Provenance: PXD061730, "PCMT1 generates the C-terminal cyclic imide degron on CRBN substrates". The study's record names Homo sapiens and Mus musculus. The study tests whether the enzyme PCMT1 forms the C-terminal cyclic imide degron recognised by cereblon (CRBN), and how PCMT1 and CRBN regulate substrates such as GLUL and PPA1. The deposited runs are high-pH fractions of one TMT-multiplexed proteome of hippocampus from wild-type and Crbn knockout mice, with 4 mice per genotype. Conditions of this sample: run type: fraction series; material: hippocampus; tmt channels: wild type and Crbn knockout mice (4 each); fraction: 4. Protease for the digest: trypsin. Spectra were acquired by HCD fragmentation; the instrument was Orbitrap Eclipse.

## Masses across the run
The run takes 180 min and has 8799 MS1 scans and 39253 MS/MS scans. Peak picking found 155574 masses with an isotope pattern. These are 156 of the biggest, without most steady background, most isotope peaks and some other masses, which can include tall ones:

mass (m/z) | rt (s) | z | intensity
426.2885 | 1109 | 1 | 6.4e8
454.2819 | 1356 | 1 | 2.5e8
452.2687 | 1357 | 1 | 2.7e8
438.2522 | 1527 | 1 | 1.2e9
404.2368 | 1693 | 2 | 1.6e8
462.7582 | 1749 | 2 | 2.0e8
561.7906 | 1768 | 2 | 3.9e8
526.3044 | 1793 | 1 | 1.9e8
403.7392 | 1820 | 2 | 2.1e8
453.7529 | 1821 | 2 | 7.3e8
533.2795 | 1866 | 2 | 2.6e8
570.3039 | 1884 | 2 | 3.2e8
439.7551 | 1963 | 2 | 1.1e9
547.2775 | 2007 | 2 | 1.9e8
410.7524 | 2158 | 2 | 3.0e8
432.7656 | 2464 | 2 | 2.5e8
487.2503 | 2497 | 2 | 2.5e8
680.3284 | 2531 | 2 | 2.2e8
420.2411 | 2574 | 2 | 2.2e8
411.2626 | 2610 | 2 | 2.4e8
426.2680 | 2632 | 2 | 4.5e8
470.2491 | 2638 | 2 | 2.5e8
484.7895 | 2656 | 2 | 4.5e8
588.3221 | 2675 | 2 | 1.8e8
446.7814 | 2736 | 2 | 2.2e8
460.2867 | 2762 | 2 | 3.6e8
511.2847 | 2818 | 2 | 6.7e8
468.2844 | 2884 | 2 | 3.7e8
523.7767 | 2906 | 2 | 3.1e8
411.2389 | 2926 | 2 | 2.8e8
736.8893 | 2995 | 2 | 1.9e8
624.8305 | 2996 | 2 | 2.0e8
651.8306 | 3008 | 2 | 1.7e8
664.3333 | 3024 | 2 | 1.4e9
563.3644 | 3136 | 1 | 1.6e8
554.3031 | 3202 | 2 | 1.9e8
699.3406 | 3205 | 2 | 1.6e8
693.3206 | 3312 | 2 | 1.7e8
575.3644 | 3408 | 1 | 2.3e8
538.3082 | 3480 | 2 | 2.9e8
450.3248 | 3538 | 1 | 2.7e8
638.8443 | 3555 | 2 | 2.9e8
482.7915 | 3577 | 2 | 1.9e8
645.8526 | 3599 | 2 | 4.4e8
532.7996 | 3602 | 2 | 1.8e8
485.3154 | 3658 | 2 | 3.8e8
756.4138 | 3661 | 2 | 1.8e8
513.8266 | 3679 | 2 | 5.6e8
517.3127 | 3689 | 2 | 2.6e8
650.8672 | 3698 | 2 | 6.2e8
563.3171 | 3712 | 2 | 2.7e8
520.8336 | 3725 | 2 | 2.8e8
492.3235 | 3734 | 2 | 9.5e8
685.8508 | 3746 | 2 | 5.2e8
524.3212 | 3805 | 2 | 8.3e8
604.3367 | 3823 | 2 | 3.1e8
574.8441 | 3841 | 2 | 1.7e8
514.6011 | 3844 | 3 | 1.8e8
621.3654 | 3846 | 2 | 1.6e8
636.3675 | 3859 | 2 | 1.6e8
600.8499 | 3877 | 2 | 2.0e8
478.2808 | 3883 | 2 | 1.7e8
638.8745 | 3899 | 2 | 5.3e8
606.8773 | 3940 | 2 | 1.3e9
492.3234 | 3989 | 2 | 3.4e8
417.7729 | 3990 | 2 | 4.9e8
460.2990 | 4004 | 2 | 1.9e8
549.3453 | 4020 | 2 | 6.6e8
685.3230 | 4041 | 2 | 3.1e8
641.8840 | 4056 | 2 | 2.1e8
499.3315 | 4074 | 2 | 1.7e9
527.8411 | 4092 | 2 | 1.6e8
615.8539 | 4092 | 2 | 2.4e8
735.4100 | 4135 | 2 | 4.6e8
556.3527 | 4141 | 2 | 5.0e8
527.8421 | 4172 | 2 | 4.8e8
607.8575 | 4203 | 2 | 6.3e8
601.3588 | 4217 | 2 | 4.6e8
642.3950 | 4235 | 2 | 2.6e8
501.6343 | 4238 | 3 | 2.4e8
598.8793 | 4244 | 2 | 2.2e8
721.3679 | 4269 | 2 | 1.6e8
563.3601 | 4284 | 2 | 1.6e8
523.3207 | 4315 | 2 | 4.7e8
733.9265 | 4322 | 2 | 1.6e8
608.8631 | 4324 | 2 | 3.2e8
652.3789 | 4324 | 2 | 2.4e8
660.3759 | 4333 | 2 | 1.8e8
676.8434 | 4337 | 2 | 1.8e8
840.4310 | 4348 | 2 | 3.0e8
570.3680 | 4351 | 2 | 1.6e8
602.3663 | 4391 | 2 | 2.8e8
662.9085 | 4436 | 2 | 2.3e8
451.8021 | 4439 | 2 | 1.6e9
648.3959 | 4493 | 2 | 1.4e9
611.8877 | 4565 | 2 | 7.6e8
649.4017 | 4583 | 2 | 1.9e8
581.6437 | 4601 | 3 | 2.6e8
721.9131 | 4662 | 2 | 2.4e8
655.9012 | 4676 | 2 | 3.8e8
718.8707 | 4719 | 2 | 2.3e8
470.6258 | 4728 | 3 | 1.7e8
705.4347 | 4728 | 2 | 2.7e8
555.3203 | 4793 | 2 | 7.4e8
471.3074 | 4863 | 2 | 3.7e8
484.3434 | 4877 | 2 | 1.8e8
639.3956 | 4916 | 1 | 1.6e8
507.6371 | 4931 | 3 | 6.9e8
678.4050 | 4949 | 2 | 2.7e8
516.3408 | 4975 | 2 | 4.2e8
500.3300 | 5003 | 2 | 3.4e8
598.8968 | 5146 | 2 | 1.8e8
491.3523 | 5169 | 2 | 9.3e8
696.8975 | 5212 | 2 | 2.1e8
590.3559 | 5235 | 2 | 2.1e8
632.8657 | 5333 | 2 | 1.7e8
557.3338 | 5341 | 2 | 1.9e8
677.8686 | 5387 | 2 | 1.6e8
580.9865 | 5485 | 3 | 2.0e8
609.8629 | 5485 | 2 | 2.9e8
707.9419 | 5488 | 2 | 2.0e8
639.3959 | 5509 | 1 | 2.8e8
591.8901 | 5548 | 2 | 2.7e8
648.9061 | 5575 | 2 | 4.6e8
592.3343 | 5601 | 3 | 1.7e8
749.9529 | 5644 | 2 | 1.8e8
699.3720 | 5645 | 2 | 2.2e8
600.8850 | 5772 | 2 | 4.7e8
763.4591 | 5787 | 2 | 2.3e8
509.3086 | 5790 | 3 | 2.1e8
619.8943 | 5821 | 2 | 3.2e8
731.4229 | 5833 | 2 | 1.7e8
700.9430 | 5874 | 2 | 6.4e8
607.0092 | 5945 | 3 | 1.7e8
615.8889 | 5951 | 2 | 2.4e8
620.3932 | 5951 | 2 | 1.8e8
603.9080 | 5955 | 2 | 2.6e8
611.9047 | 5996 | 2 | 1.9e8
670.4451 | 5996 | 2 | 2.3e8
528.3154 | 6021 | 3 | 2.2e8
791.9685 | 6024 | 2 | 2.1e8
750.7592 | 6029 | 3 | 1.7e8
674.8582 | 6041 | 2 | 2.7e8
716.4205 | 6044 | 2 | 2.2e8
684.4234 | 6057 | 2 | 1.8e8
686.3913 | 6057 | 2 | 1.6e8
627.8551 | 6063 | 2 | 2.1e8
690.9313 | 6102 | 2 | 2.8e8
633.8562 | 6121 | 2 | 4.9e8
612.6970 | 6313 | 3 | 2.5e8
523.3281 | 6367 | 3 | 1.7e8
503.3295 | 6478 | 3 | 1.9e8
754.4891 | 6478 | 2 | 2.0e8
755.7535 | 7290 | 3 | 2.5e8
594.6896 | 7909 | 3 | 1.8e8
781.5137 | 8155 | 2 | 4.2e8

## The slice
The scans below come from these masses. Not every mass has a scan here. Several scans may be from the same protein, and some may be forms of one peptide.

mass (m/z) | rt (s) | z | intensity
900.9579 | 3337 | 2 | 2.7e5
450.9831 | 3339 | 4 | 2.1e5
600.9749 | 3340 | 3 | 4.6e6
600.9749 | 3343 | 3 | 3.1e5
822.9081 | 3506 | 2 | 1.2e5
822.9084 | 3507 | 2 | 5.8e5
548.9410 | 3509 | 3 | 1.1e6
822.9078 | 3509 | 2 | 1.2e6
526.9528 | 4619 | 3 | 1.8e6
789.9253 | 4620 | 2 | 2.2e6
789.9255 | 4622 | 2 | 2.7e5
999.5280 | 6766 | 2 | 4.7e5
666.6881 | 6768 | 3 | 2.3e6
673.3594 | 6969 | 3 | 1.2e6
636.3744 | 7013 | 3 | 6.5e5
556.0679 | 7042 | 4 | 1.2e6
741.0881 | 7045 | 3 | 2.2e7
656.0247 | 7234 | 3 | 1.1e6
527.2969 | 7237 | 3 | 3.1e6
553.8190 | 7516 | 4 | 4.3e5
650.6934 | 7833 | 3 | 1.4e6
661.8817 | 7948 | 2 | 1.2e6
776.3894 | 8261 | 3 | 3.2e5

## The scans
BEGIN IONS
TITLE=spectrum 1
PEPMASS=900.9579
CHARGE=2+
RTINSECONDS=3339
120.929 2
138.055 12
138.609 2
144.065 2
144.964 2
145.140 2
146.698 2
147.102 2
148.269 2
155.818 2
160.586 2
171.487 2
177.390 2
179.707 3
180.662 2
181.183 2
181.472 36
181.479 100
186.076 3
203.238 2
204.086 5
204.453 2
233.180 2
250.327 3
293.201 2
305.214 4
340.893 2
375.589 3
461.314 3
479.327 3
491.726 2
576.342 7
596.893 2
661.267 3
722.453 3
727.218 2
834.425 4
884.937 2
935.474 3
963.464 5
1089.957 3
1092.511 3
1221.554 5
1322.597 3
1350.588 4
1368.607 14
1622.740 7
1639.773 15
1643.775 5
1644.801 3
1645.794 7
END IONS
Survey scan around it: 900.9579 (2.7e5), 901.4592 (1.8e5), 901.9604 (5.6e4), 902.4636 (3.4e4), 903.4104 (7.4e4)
Fragment ions: b1 +(+304.21)-R = 461.31, b2 +D = 576.34, b4 +EE = 834.43, b5 +E = 963.46, b6 +E = 1092.51, b7 +E = 1221.55, b8 +E = 1350.59, y8-H2O = 1322.60, a5 = 935.47, cleaved tag = 305.21
Putative IDs:
1) (+304.21)-RDEEEEEEK(+304.21) | 90%
Protein: Calnexin (Canx, P35564)

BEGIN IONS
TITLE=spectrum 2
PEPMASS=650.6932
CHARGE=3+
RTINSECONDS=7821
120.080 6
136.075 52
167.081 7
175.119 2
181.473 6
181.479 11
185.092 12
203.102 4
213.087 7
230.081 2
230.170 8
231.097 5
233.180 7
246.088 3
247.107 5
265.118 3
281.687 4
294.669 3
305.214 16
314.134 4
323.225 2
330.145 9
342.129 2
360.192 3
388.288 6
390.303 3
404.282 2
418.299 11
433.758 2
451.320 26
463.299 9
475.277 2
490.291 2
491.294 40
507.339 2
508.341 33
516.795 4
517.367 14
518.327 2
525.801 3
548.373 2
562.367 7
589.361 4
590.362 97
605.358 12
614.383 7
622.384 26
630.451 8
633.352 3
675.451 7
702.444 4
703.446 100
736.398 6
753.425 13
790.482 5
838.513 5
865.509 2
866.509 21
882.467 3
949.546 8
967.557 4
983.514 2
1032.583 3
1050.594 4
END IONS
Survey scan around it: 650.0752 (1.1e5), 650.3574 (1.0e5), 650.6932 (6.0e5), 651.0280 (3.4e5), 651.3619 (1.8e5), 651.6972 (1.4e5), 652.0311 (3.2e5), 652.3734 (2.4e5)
Fragment ions: y1 +K(+304.21) = 451.32, y2 +G = 508.34, y3 +N = 622.38, y4 +M = 753.43, y5 +E = 882.47, y6 +T = 983.51, b1 +(+304.21)-W = 491.29, b2 +V = 590.36, b3 +I = 703.45, b4 +Y = 866.51, b5 +T = 967.56, y3-NH3 = 605.36, y4-NH3 = 736.40, b5-H2O = 949.55, b6-H2O = 1050.59, a1 = 463.30, a2 = 562.37, a3 = 675.45, a4 = 838.51, int(TT-H2O) = 185.09, int(TT) = 203.10, int(TE-H2O) = 213.09, int(TE) = 231.10, int(YT-H2O) = 247.11, int(YT) = 265.12, imm. Y = 136.08, cleaved tag = 305.21
Putative IDs:
1) (+304.21)-WVIYTTEMNGK(+304.21) | 99%
Protein: NADH dehydrogenase [ubiquinone] 1 alpha subcomplex subunit 12 (Ndufa12, Q7TMF3)

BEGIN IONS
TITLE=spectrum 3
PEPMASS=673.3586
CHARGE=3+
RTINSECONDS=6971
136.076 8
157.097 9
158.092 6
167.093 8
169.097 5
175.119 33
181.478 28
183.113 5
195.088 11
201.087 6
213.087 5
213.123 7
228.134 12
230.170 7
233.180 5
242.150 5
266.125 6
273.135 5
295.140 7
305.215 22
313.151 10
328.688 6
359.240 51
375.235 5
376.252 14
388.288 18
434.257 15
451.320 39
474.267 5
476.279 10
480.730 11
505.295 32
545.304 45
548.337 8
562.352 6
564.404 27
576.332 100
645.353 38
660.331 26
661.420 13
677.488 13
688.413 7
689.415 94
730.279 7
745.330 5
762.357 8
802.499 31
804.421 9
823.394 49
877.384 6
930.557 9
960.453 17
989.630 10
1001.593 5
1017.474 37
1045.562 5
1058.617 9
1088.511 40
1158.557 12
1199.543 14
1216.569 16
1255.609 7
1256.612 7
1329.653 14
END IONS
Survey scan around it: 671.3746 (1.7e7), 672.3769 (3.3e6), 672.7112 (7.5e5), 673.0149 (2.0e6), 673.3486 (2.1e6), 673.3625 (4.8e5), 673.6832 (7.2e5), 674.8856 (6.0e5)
Fragment ions: y1 +R = 175.12, y3 +AI = 359.24, y4 +D = 474.27, y5 +A = 545.30, y6 +D = 660.33, y7 +Y = 823.39, y8 +H = 960.45, y8²⁺ = 480.73, y9 +G = 1017.47, y10 +A = 1088.51, y11 +Q = 1216.57, y12 +L = 1329.65, b1 +(+304.21)-A = 376.25, b2 +E = 505.30, b3 +A = 576.33, b4 +L = 689.42, b5 +L = 802.50, b6 +Q = 930.56, b7 +A = 1001.59, b8 +G = 1058.62, y1-NH3 = 158.09, y11-NH3 = 1199.54, a3 = 548.34, a4 = 661.42, int(GH-CO) = 167.09, int(GH) = 195.09, int(EA) = 201.09, int(LQ) = 242.15, int(AGH) = 266.13, imm. Y = 136.08, cleaved tag = 305.22
Putative IDs:
1) (+304.21)-AEALLQAGHYDADAIR | 99%
Protein: Kalirin (Kalrn, A2CG49)
Likely co-fragmented peptide: (+304.21)-EPNPMVQLSVQDVTR (3+, m/z 673.03): y3 = 375.24, b3 = 645.35, y7 = 804.42, y9 = 1045.56

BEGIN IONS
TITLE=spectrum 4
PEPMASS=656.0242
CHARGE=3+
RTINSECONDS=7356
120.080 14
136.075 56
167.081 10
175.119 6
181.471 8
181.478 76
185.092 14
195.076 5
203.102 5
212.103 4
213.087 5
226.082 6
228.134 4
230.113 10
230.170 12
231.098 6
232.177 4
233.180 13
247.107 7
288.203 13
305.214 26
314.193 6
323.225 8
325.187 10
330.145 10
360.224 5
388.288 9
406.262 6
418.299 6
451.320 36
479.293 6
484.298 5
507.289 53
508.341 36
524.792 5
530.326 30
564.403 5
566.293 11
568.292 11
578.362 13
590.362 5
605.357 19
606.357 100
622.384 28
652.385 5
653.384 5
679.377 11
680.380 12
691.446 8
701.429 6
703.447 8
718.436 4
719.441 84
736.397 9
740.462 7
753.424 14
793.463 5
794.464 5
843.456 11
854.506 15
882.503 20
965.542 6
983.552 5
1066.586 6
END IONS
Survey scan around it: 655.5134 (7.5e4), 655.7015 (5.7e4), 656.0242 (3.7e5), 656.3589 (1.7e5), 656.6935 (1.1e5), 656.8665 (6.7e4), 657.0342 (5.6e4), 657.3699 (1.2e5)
Compared with scan 2, this peptide measures about 15.99 Da heavier. The peaks in common include scan 2's y1, y2, y3 and y4. Moved by the same mass: scan 2's b1 to 507.29, b2 to 606.36, b3 to 719.44, b4 to 882.50, b5 to 983.55.
Fragment ions: y1 +K(+304.21) = 451.32, y2 +G = 508.34, y3 +N = 622.38, y4 +M = 753.42, b1 +(+304.21)-W(+15.99) = 507.29, b2 +V = 606.36, b3 +I = 719.44, b4 +Y = 882.50, b5 +T = 983.55, y3-NH3 = 605.36, y4-NH3 = 736.40, b3-H2O = 701.43, b5-H2O = 965.54, b6-H2O = 1066.59, a1 = 479.29, a2 = 578.36, a3 = 691.45, a4 = 854.51, int(TT-H2O) = 185.09, int(TT) = 203.10, int(TE-H2O) = 213.09, int(TE) = 231.10, imm. Y = 136.08, cleaved tag = 305.21
Putative IDs:
1) (+304.21)-W(+15.99)VIYTTEMNGK(+304.21) | 90%
Protein: NADH dehydrogenase [ubiquinone] 1 alpha subcomplex subunit 12 (Ndufa12, Q7TMF3)

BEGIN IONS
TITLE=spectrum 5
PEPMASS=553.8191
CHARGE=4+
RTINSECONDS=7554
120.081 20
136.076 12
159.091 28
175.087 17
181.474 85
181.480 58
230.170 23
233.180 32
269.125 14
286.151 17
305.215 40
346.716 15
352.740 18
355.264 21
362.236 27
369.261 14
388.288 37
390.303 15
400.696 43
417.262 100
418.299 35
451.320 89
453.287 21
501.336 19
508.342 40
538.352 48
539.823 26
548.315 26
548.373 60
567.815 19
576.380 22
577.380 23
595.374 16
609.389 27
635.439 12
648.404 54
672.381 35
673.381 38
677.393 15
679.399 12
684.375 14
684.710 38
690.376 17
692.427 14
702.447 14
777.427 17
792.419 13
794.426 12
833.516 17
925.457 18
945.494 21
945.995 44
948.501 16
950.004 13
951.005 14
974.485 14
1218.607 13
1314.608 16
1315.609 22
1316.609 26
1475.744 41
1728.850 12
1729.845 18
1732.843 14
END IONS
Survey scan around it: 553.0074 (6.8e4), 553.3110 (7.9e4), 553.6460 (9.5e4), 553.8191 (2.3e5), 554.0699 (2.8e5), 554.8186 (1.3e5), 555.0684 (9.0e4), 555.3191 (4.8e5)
Fragment ions: y1 +K(+304.21) = 451.32, y2 +P = 548.37, y3²⁺ +R = 352.74, y4 +E = 833.52, y4²⁺ = 417.26, y6²⁺ +WD = 567.82, y9 +PED = 1475.74, b1²⁺ +(+304.21)-K(+304.21) = 369.26, b4²⁺ +PED = 539.82, b6²⁺ +WD = 690.38, imm. W = 159.09, cleaved tag = 305.22
Putative IDs:
1) (+304.21)-K(+304.21)PEDWDERPK(+304.21) | 99%
Protein: Calnexin (Canx, P35564)

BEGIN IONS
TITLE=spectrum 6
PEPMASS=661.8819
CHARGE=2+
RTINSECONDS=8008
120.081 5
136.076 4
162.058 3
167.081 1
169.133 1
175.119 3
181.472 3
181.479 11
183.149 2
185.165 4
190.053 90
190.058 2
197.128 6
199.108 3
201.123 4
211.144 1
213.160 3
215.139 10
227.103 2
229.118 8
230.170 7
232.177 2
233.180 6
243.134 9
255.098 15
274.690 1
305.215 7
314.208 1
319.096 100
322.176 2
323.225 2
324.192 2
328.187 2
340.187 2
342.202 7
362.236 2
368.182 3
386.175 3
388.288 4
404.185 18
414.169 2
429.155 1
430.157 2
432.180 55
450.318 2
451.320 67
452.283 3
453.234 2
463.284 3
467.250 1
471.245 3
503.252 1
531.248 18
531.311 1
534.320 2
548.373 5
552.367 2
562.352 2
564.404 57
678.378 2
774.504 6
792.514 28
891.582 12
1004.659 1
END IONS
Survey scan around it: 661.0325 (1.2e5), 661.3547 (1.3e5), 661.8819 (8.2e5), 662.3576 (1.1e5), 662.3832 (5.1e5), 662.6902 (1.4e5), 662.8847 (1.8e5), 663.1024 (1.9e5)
Fragment ions: y1 +K(+304.21) = 451.32, y2 +L = 564.40, y4 +EV = 792.51, y5 +V = 891.58, y6 +L = 1004.66, b1 +(+42.01)-M(+15.99) = 190.05, b2 +E = 319.10, b3 +L = 432.18, b4 +V = 531.25, y4-H2O = 774.50, b2-CH4SO = 255.10, b3-CH4SO = 368.18, b3-H2O = 414.17, b4-CH4SO = 467.25, a1 = 162.06, a3 = 404.19, a4 = 503.25, int(LV-CO) = 185.17, int(VE-CO) = 201.12, int(LV) = 213.16, int(EL-CO) = 215.14, int(VE) = 229.12, int(EL) = 243.13, int(ELV-H2O) = 324.19, int(VEV) = 328.19, int(ELV) = 342.20, int(ELVE) = 471.25, cleaved tag = 305.22
Putative IDs:
1) (+42.01)-M(+15.99)ELVEVLK(+304.21) | 99%
Protein: NADH dehydrogenase [ubiquinone] 1 alpha subcomplex subunit 12 (Ndufa12, Q7TMF3)

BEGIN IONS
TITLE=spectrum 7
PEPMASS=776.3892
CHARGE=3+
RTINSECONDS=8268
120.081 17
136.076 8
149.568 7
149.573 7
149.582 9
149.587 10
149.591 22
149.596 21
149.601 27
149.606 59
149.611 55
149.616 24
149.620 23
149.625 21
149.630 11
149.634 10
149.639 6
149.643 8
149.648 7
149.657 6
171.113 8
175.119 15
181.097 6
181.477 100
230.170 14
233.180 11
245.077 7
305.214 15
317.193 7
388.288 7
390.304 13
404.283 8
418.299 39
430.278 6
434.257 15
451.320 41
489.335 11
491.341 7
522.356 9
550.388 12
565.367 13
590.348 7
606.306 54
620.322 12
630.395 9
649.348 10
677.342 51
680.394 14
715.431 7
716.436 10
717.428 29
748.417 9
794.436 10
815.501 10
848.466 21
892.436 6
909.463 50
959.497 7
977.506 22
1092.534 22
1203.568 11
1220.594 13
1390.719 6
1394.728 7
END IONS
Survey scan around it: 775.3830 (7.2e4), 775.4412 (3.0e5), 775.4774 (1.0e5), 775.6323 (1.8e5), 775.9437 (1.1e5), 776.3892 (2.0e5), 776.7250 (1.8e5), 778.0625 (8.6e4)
Fragment ions: y1 +R = 175.12, y3 +AA = 317.19, y4 +L = 430.28, y6 +SL = 630.40, y7 +S = 717.43, y8 +M = 848.47, y9 +E = 977.51, y10 +D = 1092.53, y11 +Q = 1220.59, b1 +(+304.21)-I = 418.30, b2 +F = 565.37, b3 +D = 680.39, b4 +N = 794.44, b5 +D = 909.46, y9-H2O = 959.50, y11-NH3 = 1203.57, b5-NH3 = 892.44, a1 = 390.30, imm. F = 120.08, cleaved tag = 305.21
Putative IDs:
1) (+304.21)-IFDNDPTQDEMSSLLAAR | 99%
Protein: Kalirin (Kalrn, A2CG49)

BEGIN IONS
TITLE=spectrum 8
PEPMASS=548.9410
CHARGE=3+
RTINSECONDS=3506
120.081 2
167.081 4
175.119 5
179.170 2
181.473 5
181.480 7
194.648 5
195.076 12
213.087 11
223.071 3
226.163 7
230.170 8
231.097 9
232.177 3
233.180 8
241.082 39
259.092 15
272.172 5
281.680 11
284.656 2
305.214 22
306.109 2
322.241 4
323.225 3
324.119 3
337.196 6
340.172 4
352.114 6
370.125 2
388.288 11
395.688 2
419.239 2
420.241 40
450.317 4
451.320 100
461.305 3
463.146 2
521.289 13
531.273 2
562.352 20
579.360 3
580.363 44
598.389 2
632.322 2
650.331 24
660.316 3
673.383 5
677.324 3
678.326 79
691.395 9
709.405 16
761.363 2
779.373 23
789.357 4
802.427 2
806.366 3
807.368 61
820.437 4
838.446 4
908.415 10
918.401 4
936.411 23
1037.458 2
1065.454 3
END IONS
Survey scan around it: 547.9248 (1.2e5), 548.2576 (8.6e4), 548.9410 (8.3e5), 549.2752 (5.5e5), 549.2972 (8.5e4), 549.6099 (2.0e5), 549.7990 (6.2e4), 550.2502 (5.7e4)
Relative to scan 1, this peptide measures about 156.10 Da lighter. Shifted by that mass: scan 1's b2 to 420.24 (b1 here), b4 to 678.33 (b3 here), b5 to 807.37 (b4 here), b6 to 936.41 (b5 here), b7 to 1065.45 (b6 here).
Fragment ions: y1 +K(+304.21) = 451.32, y1²⁺ = 226.16, y2 +E = 580.36, y3 +E = 709.41, y4 +E = 838.45, b1 +(+304.21)-D = 420.24, b3 +EE = 678.33, b4 +E = 807.37, b5 +E = 936.41, b6 +E = 1065.45, y2-H2O = 562.35, y2-H2O²⁺ = 281.68, y3-H2O = 691.40, y4-H2O = 820.44, b2-H2O = 531.27, b3-H2O = 660.32, b4-H2O = 789.36, b5-H2O = 918.40, a2 = 521.29, a3 = 650.33, a4 = 779.37, a5 = 908.42, a6 = 1037.46, int(EE-CO) = 231.10, int(EE-H2O) = 241.08, int(EE) = 259.09, cleaved tag = 305.21
Putative IDs:
1) (+304.21)-DEEEEEEK(+304.21) | 99%
Protein: Calnexin (Canx, P35564) (or a close relative)

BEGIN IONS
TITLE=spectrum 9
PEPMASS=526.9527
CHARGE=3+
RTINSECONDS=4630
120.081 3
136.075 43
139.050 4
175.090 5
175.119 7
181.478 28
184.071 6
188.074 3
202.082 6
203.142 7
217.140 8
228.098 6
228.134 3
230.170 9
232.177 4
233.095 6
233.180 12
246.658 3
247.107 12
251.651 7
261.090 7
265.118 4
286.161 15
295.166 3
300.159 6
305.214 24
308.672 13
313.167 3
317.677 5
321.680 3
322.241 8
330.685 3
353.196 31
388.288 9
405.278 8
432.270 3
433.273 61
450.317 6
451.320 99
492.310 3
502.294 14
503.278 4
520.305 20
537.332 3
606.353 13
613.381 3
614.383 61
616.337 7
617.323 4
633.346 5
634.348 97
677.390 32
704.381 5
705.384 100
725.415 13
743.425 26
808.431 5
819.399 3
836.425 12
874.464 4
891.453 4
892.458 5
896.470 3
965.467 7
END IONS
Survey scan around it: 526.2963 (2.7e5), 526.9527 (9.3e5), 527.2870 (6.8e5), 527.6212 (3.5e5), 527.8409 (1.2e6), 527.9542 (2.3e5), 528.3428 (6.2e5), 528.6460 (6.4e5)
Fragment ions: y1 +K(+304.21) = 451.32, y2 +Y = 614.38, y3 +E = 743.43, y4 +M = 874.46, b1 +(+304.21)-Q = 433.27, b2 +S = 520.31, b3 +N = 634.35, b4 +A = 705.38, b5 +M = 836.43, b6 +E = 965.47, y3-H2O = 725.42, b2-H2O = 502.29, b2-NH3 = 503.28, b3-H2O = 616.34, b3-NH3 = 617.32, b5-NH3 = 819.40, a1 = 405.28, a2 = 492.31, a3 = 606.35, a4 = 677.39, a5 = 808.43, int(SN-H2O) = 184.07, int(SN) = 202.08, int(ME-CO) = 233.10, int(ME) = 261.09, imm. Y = 136.08, cleaved tag = 305.21
Putative IDs:
1) (+304.21)-QSNAMEYK(+304.21) | 99%
Protein: Calnexin (Canx, P35564)

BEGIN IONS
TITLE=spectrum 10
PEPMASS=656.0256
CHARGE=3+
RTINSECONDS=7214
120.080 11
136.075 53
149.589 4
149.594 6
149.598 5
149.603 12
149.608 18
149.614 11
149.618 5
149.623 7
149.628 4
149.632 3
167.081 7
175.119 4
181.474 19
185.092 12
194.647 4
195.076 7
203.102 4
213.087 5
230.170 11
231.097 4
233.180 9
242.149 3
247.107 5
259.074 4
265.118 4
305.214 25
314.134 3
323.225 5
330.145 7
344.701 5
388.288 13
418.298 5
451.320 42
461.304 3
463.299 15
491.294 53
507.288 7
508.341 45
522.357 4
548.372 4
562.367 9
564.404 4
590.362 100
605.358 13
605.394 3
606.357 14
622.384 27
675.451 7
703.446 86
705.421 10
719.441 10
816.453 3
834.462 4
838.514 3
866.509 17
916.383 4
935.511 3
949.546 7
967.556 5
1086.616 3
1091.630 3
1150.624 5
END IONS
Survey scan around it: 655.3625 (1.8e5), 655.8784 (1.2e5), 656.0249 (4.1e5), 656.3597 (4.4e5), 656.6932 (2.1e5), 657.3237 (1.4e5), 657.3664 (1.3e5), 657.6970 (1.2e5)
Same precursor as scan 4, but 2 min earlier. A modification may sit on another residue here, which would move the fragments between the two sites. Shared peaks include that scan's y1, y2 and y3.
Fragment ions: y1 +K(+304.21) = 451.32, y2 +G = 508.34, y3 +N = 622.38, b1 +(+304.21)-W = 491.29, b2 +V = 590.36, b3 +I = 703.45, b4 +Y = 866.51, b5 +T = 967.56, y3-NH3 = 605.36, y4-CH4SO = 705.42, y5-CH4SO = 834.46, y6-CH4SO = 935.51, b5-H2O = 949.55, a1 = 463.30, a2 = 562.37, a3 = 675.45, a4 = 838.51, int(TT-H2O) = 185.09, int(TT) = 203.10, int(TE-H2O) = 213.09, int(TE) = 231.10, int(YT-H2O) = 247.11, int(YT) = 265.12, imm. Y = 136.08, cleaved tag = 305.21
Putative IDs:
1) (+304.21)-WVIYTTEM(+15.99)NGK(+304.21) | 99%
Protein: NADH dehydrogenase [ubiquinone] 1 alpha subcomplex subunit 12 (Ndufa12, Q7TMF3)

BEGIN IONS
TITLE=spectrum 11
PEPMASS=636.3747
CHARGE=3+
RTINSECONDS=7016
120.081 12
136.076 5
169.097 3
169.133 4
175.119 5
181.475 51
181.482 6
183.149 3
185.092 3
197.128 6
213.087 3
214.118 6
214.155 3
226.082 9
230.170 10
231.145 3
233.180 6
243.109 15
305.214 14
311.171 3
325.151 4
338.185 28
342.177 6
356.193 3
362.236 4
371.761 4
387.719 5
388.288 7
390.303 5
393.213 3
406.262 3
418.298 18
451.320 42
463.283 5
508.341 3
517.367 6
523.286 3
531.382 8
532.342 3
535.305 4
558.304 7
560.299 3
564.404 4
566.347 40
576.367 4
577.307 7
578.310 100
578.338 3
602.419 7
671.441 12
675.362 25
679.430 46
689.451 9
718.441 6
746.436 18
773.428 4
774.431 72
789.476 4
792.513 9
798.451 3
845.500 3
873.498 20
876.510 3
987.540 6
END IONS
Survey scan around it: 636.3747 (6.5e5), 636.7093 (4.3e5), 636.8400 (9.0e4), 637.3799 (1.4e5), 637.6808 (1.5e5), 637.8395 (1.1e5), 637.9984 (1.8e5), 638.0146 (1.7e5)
Fragment ions: y1 +K(+304.21) = 451.32, y2 +D = 566.35, y3 +I = 679.43, y4 +I = 792.51, b1 +(+304.21)-G = 362.24, b2 +T = 463.28, b3 +D = 578.31, b4 +P = 675.36, b5 +V = 774.43, b6 +V = 873.50, b7 +N = 987.54, b3-H2O = 560.30, a5 = 746.44, a6 = 845.50, int(PV-CO) = 169.13, int(DP-CO) = 185.09, int(PV) = 197.13, int(DP) = 213.09, int(VN) = 214.12, int(NQ) = 243.11, int(VNQ) = 342.18, int(NQI) = 356.19, cleaved tag = 305.21
Putative IDs:
1) (+304.21)-GTDPVVNQIIDK(+304.21) | 99%
Protein: Glypican-5 (Gpc5, Q8CAL5)

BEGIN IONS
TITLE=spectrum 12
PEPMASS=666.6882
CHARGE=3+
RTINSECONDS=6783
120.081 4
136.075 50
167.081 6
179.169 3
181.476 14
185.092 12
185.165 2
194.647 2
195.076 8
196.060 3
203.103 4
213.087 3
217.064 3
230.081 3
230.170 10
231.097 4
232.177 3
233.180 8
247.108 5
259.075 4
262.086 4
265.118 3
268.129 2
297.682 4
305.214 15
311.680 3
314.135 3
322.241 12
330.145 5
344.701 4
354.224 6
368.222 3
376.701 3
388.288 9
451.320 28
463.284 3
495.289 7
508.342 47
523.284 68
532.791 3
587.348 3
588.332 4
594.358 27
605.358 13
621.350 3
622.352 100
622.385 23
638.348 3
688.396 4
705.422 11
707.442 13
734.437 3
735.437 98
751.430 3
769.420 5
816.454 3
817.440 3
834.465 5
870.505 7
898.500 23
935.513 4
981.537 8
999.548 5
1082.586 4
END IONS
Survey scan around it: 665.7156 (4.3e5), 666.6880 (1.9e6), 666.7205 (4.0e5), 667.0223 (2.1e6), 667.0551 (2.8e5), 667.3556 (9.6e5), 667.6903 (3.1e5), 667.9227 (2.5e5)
Against scan 10, the neutral mass is about 31.99 Da heavier. The peaks in common include scan 10's y1, y2 and y3. Moved by the same mass: scan 10's b1 to 523.28, b2 to 622.35, b3 to 735.44, b4 to 898.50, b5 to 999.55.
Fragment ions: y1 +K(+304.21) = 451.32, y2 +G = 508.34, y3 +N = 622.39, y4 +M(+15.99) = 769.42, b1 +(+304.21)-W(+31.99) = 523.28, b2 +V = 622.35, b3 +I = 735.44, b4 +Y = 898.50, b5 +T = 999.55, y3-NH3 = 605.36, y4-CH4SO = 705.42, y4-NH3²⁺ = 376.70, y5-CH4SO = 834.47, y6-CH4SO = 935.51, b5-H2O = 981.54, b6-H2O = 1082.59, a1 = 495.29, a2 = 594.36, a3 = 707.44, a4 = 870.51, int(TT-H2O) = 185.09, int(TT) = 203.10, int(TE-H2O) = 213.09, int(TE) = 231.10, int(YT-H2O) = 247.11, int(M(+15.99)N) = 262.09, int(YT) = 265.12, imm. Y = 136.08, cleaved tag = 305.21
Putative IDs:
1) (+304.21)-W(+31.99)VIYTTEM(+15.99)NGK(+304.21) | 90%
Protein: NADH dehydrogenase [ubiquinone] 1 alpha subcomplex subunit 12 (Ndufa12, Q7TMF3)

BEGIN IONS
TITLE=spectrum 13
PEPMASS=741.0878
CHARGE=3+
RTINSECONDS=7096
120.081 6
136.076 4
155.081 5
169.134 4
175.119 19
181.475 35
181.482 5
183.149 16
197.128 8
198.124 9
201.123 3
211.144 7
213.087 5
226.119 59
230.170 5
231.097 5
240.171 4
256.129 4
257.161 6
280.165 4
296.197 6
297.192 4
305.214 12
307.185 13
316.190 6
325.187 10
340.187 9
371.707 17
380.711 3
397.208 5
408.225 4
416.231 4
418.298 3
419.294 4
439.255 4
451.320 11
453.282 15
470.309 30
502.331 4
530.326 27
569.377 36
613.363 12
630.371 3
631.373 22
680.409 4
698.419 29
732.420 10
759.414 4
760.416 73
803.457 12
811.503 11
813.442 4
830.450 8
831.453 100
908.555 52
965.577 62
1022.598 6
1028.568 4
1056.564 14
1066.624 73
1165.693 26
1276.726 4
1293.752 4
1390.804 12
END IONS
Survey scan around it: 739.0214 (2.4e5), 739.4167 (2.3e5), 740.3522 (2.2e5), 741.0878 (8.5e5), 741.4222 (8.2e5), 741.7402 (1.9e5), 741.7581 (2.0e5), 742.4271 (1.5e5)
Fragment ions: y1 +R = 175.12, y4 +PVV = 470.31, y5 +V = 569.38, y6 +E = 698.42, y7 +I = 811.50, y8 +P = 908.56, y9 +G = 965.58, y10 +T = 1066.62, y11 +V = 1165.69, y12 +Q = 1293.75, y13 +P = 1390.80, b2 +(+304.21)-PQ = 530.33, b3 +T = 631.37, b4 +E = 760.42, b5 +A = 831.45, b7 +PQ = 1056.56, y2-NH3 = 257.16, y4-NH3 = 453.28, y6-H2O = 680.41, y12-NH3 = 1276.73, b3-H2O = 613.36, b5-H2O = 813.44, a2 = 502.33, a4 = 732.42, a5 = 803.46, a7 = 1028.57, int(GP) = 155.08, int(VP-CO) = 169.13, int(PI-CO) = 183.15, int(VP) = 197.13, int(PQ-CO) = 198.12, int(VT) = 201.12, int(PI) = 211.14, int(TE-H2O) = 213.09, int(PQ) = 226.12, int(TE) = 231.10, int(TGP) = 256.13, int(VPV) = 296.20, int(PQV) = 325.19, int(PIE) = 340.19, int(GPIE) = 397.21, int(PIEV) = 439.26, cleaved tag = 305.21
Putative IDs:
1) (+304.21)-PQTEAPQVTGPIEVPVVR | 99%
Protein: Cysteine-rich protein 2 (Crip2, Q9DCT8)

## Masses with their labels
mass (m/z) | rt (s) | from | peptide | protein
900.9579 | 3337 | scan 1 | (+304.21)-RDEEEEEEK(+304.21) | Canx
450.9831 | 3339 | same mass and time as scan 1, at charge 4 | (+304.21)-RDEEEEEEK(+304.21) | Canx
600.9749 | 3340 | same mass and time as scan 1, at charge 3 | (+304.21)-RDEEEEEEK(+304.21) | Canx
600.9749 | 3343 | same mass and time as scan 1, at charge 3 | (+304.21)-RDEEEEEEK(+304.21) | Canx
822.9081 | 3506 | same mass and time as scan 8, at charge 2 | (+304.21)-DEEEEEEK(+304.21) | Canx (or a close relative)
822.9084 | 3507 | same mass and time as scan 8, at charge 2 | (+304.21)-DEEEEEEK(+304.21) | Canx (or a close relative)
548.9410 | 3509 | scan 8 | (+304.21)-DEEEEEEK(+304.21) | Canx (or a close relative)
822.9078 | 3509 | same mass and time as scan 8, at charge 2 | (+304.21)-DEEEEEEK(+304.21) | Canx (or a close relative)
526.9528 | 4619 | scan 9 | (+304.21)-QSNAMEYK(+304.21) | Canx
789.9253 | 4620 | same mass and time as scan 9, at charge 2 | (+304.21)-QSNAMEYK(+304.21) | Canx
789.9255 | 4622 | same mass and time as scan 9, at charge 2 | (+304.21)-QSNAMEYK(+304.21) | Canx
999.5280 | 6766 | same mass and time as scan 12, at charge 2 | (+304.21)-W(+31.99)VIYTTEM(+15.99)NGK(+304.21) | Ndufa12
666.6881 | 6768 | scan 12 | (+304.21)-W(+31.99)VIYTTEM(+15.99)NGK(+304.21) | Ndufa12
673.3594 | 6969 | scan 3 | (+304.21)-AEALLQAGHYDADAIR | Kalrn
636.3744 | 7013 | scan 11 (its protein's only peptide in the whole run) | (+304.21)-GTDPVVNQIIDK(+304.21) | Gpc5 (rests on one peptide)
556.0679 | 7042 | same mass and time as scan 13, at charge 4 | (+304.21)-PQTEAPQVTGPIEVPVVR | Crip2
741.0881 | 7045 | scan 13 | (+304.21)-PQTEAPQVTGPIEVPVVR | Crip2
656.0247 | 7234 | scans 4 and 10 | (+304.21)-WVIYTTEM(+15.99)NGK(+304.21) | Ndufa12
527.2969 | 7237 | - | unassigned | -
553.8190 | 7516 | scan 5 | (+304.21)-K(+304.21)PEDWDERPK(+304.21) | Canx
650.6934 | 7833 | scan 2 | (+304.21)-WVIYTTEMNGK(+304.21) | Ndufa12
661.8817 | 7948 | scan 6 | (+42.01)-M(+15.99)ELVEVLK(+304.21) | Ndufa12
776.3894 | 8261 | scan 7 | (+304.21)-IFDNDPTQDEMSSLLAAR | Kalrn

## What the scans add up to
- Scans 1, 5, 8 and 9: 4 peptides of Calnexin (Canx, P35564). These scans cover residues 284-293, 509-516 and 538-546 of its 591 residues. 1 of the peptides could also come from a close relative.
- Scans 2, 4, 6, 10 and 12: 2 peptides of NADH dehydrogenase [ubiquinone] 1 alpha subcomplex subunit 12 (Ndufa12, Q7TMF3). These scans cover residues 1-8 and 61-71 of its 145 residues.
- Scans 3 and 7: 2 peptides of Kalirin (Kalrn, A2CG49). These scans cover residues 936-951 and 1817-1834 of its 2964 residues.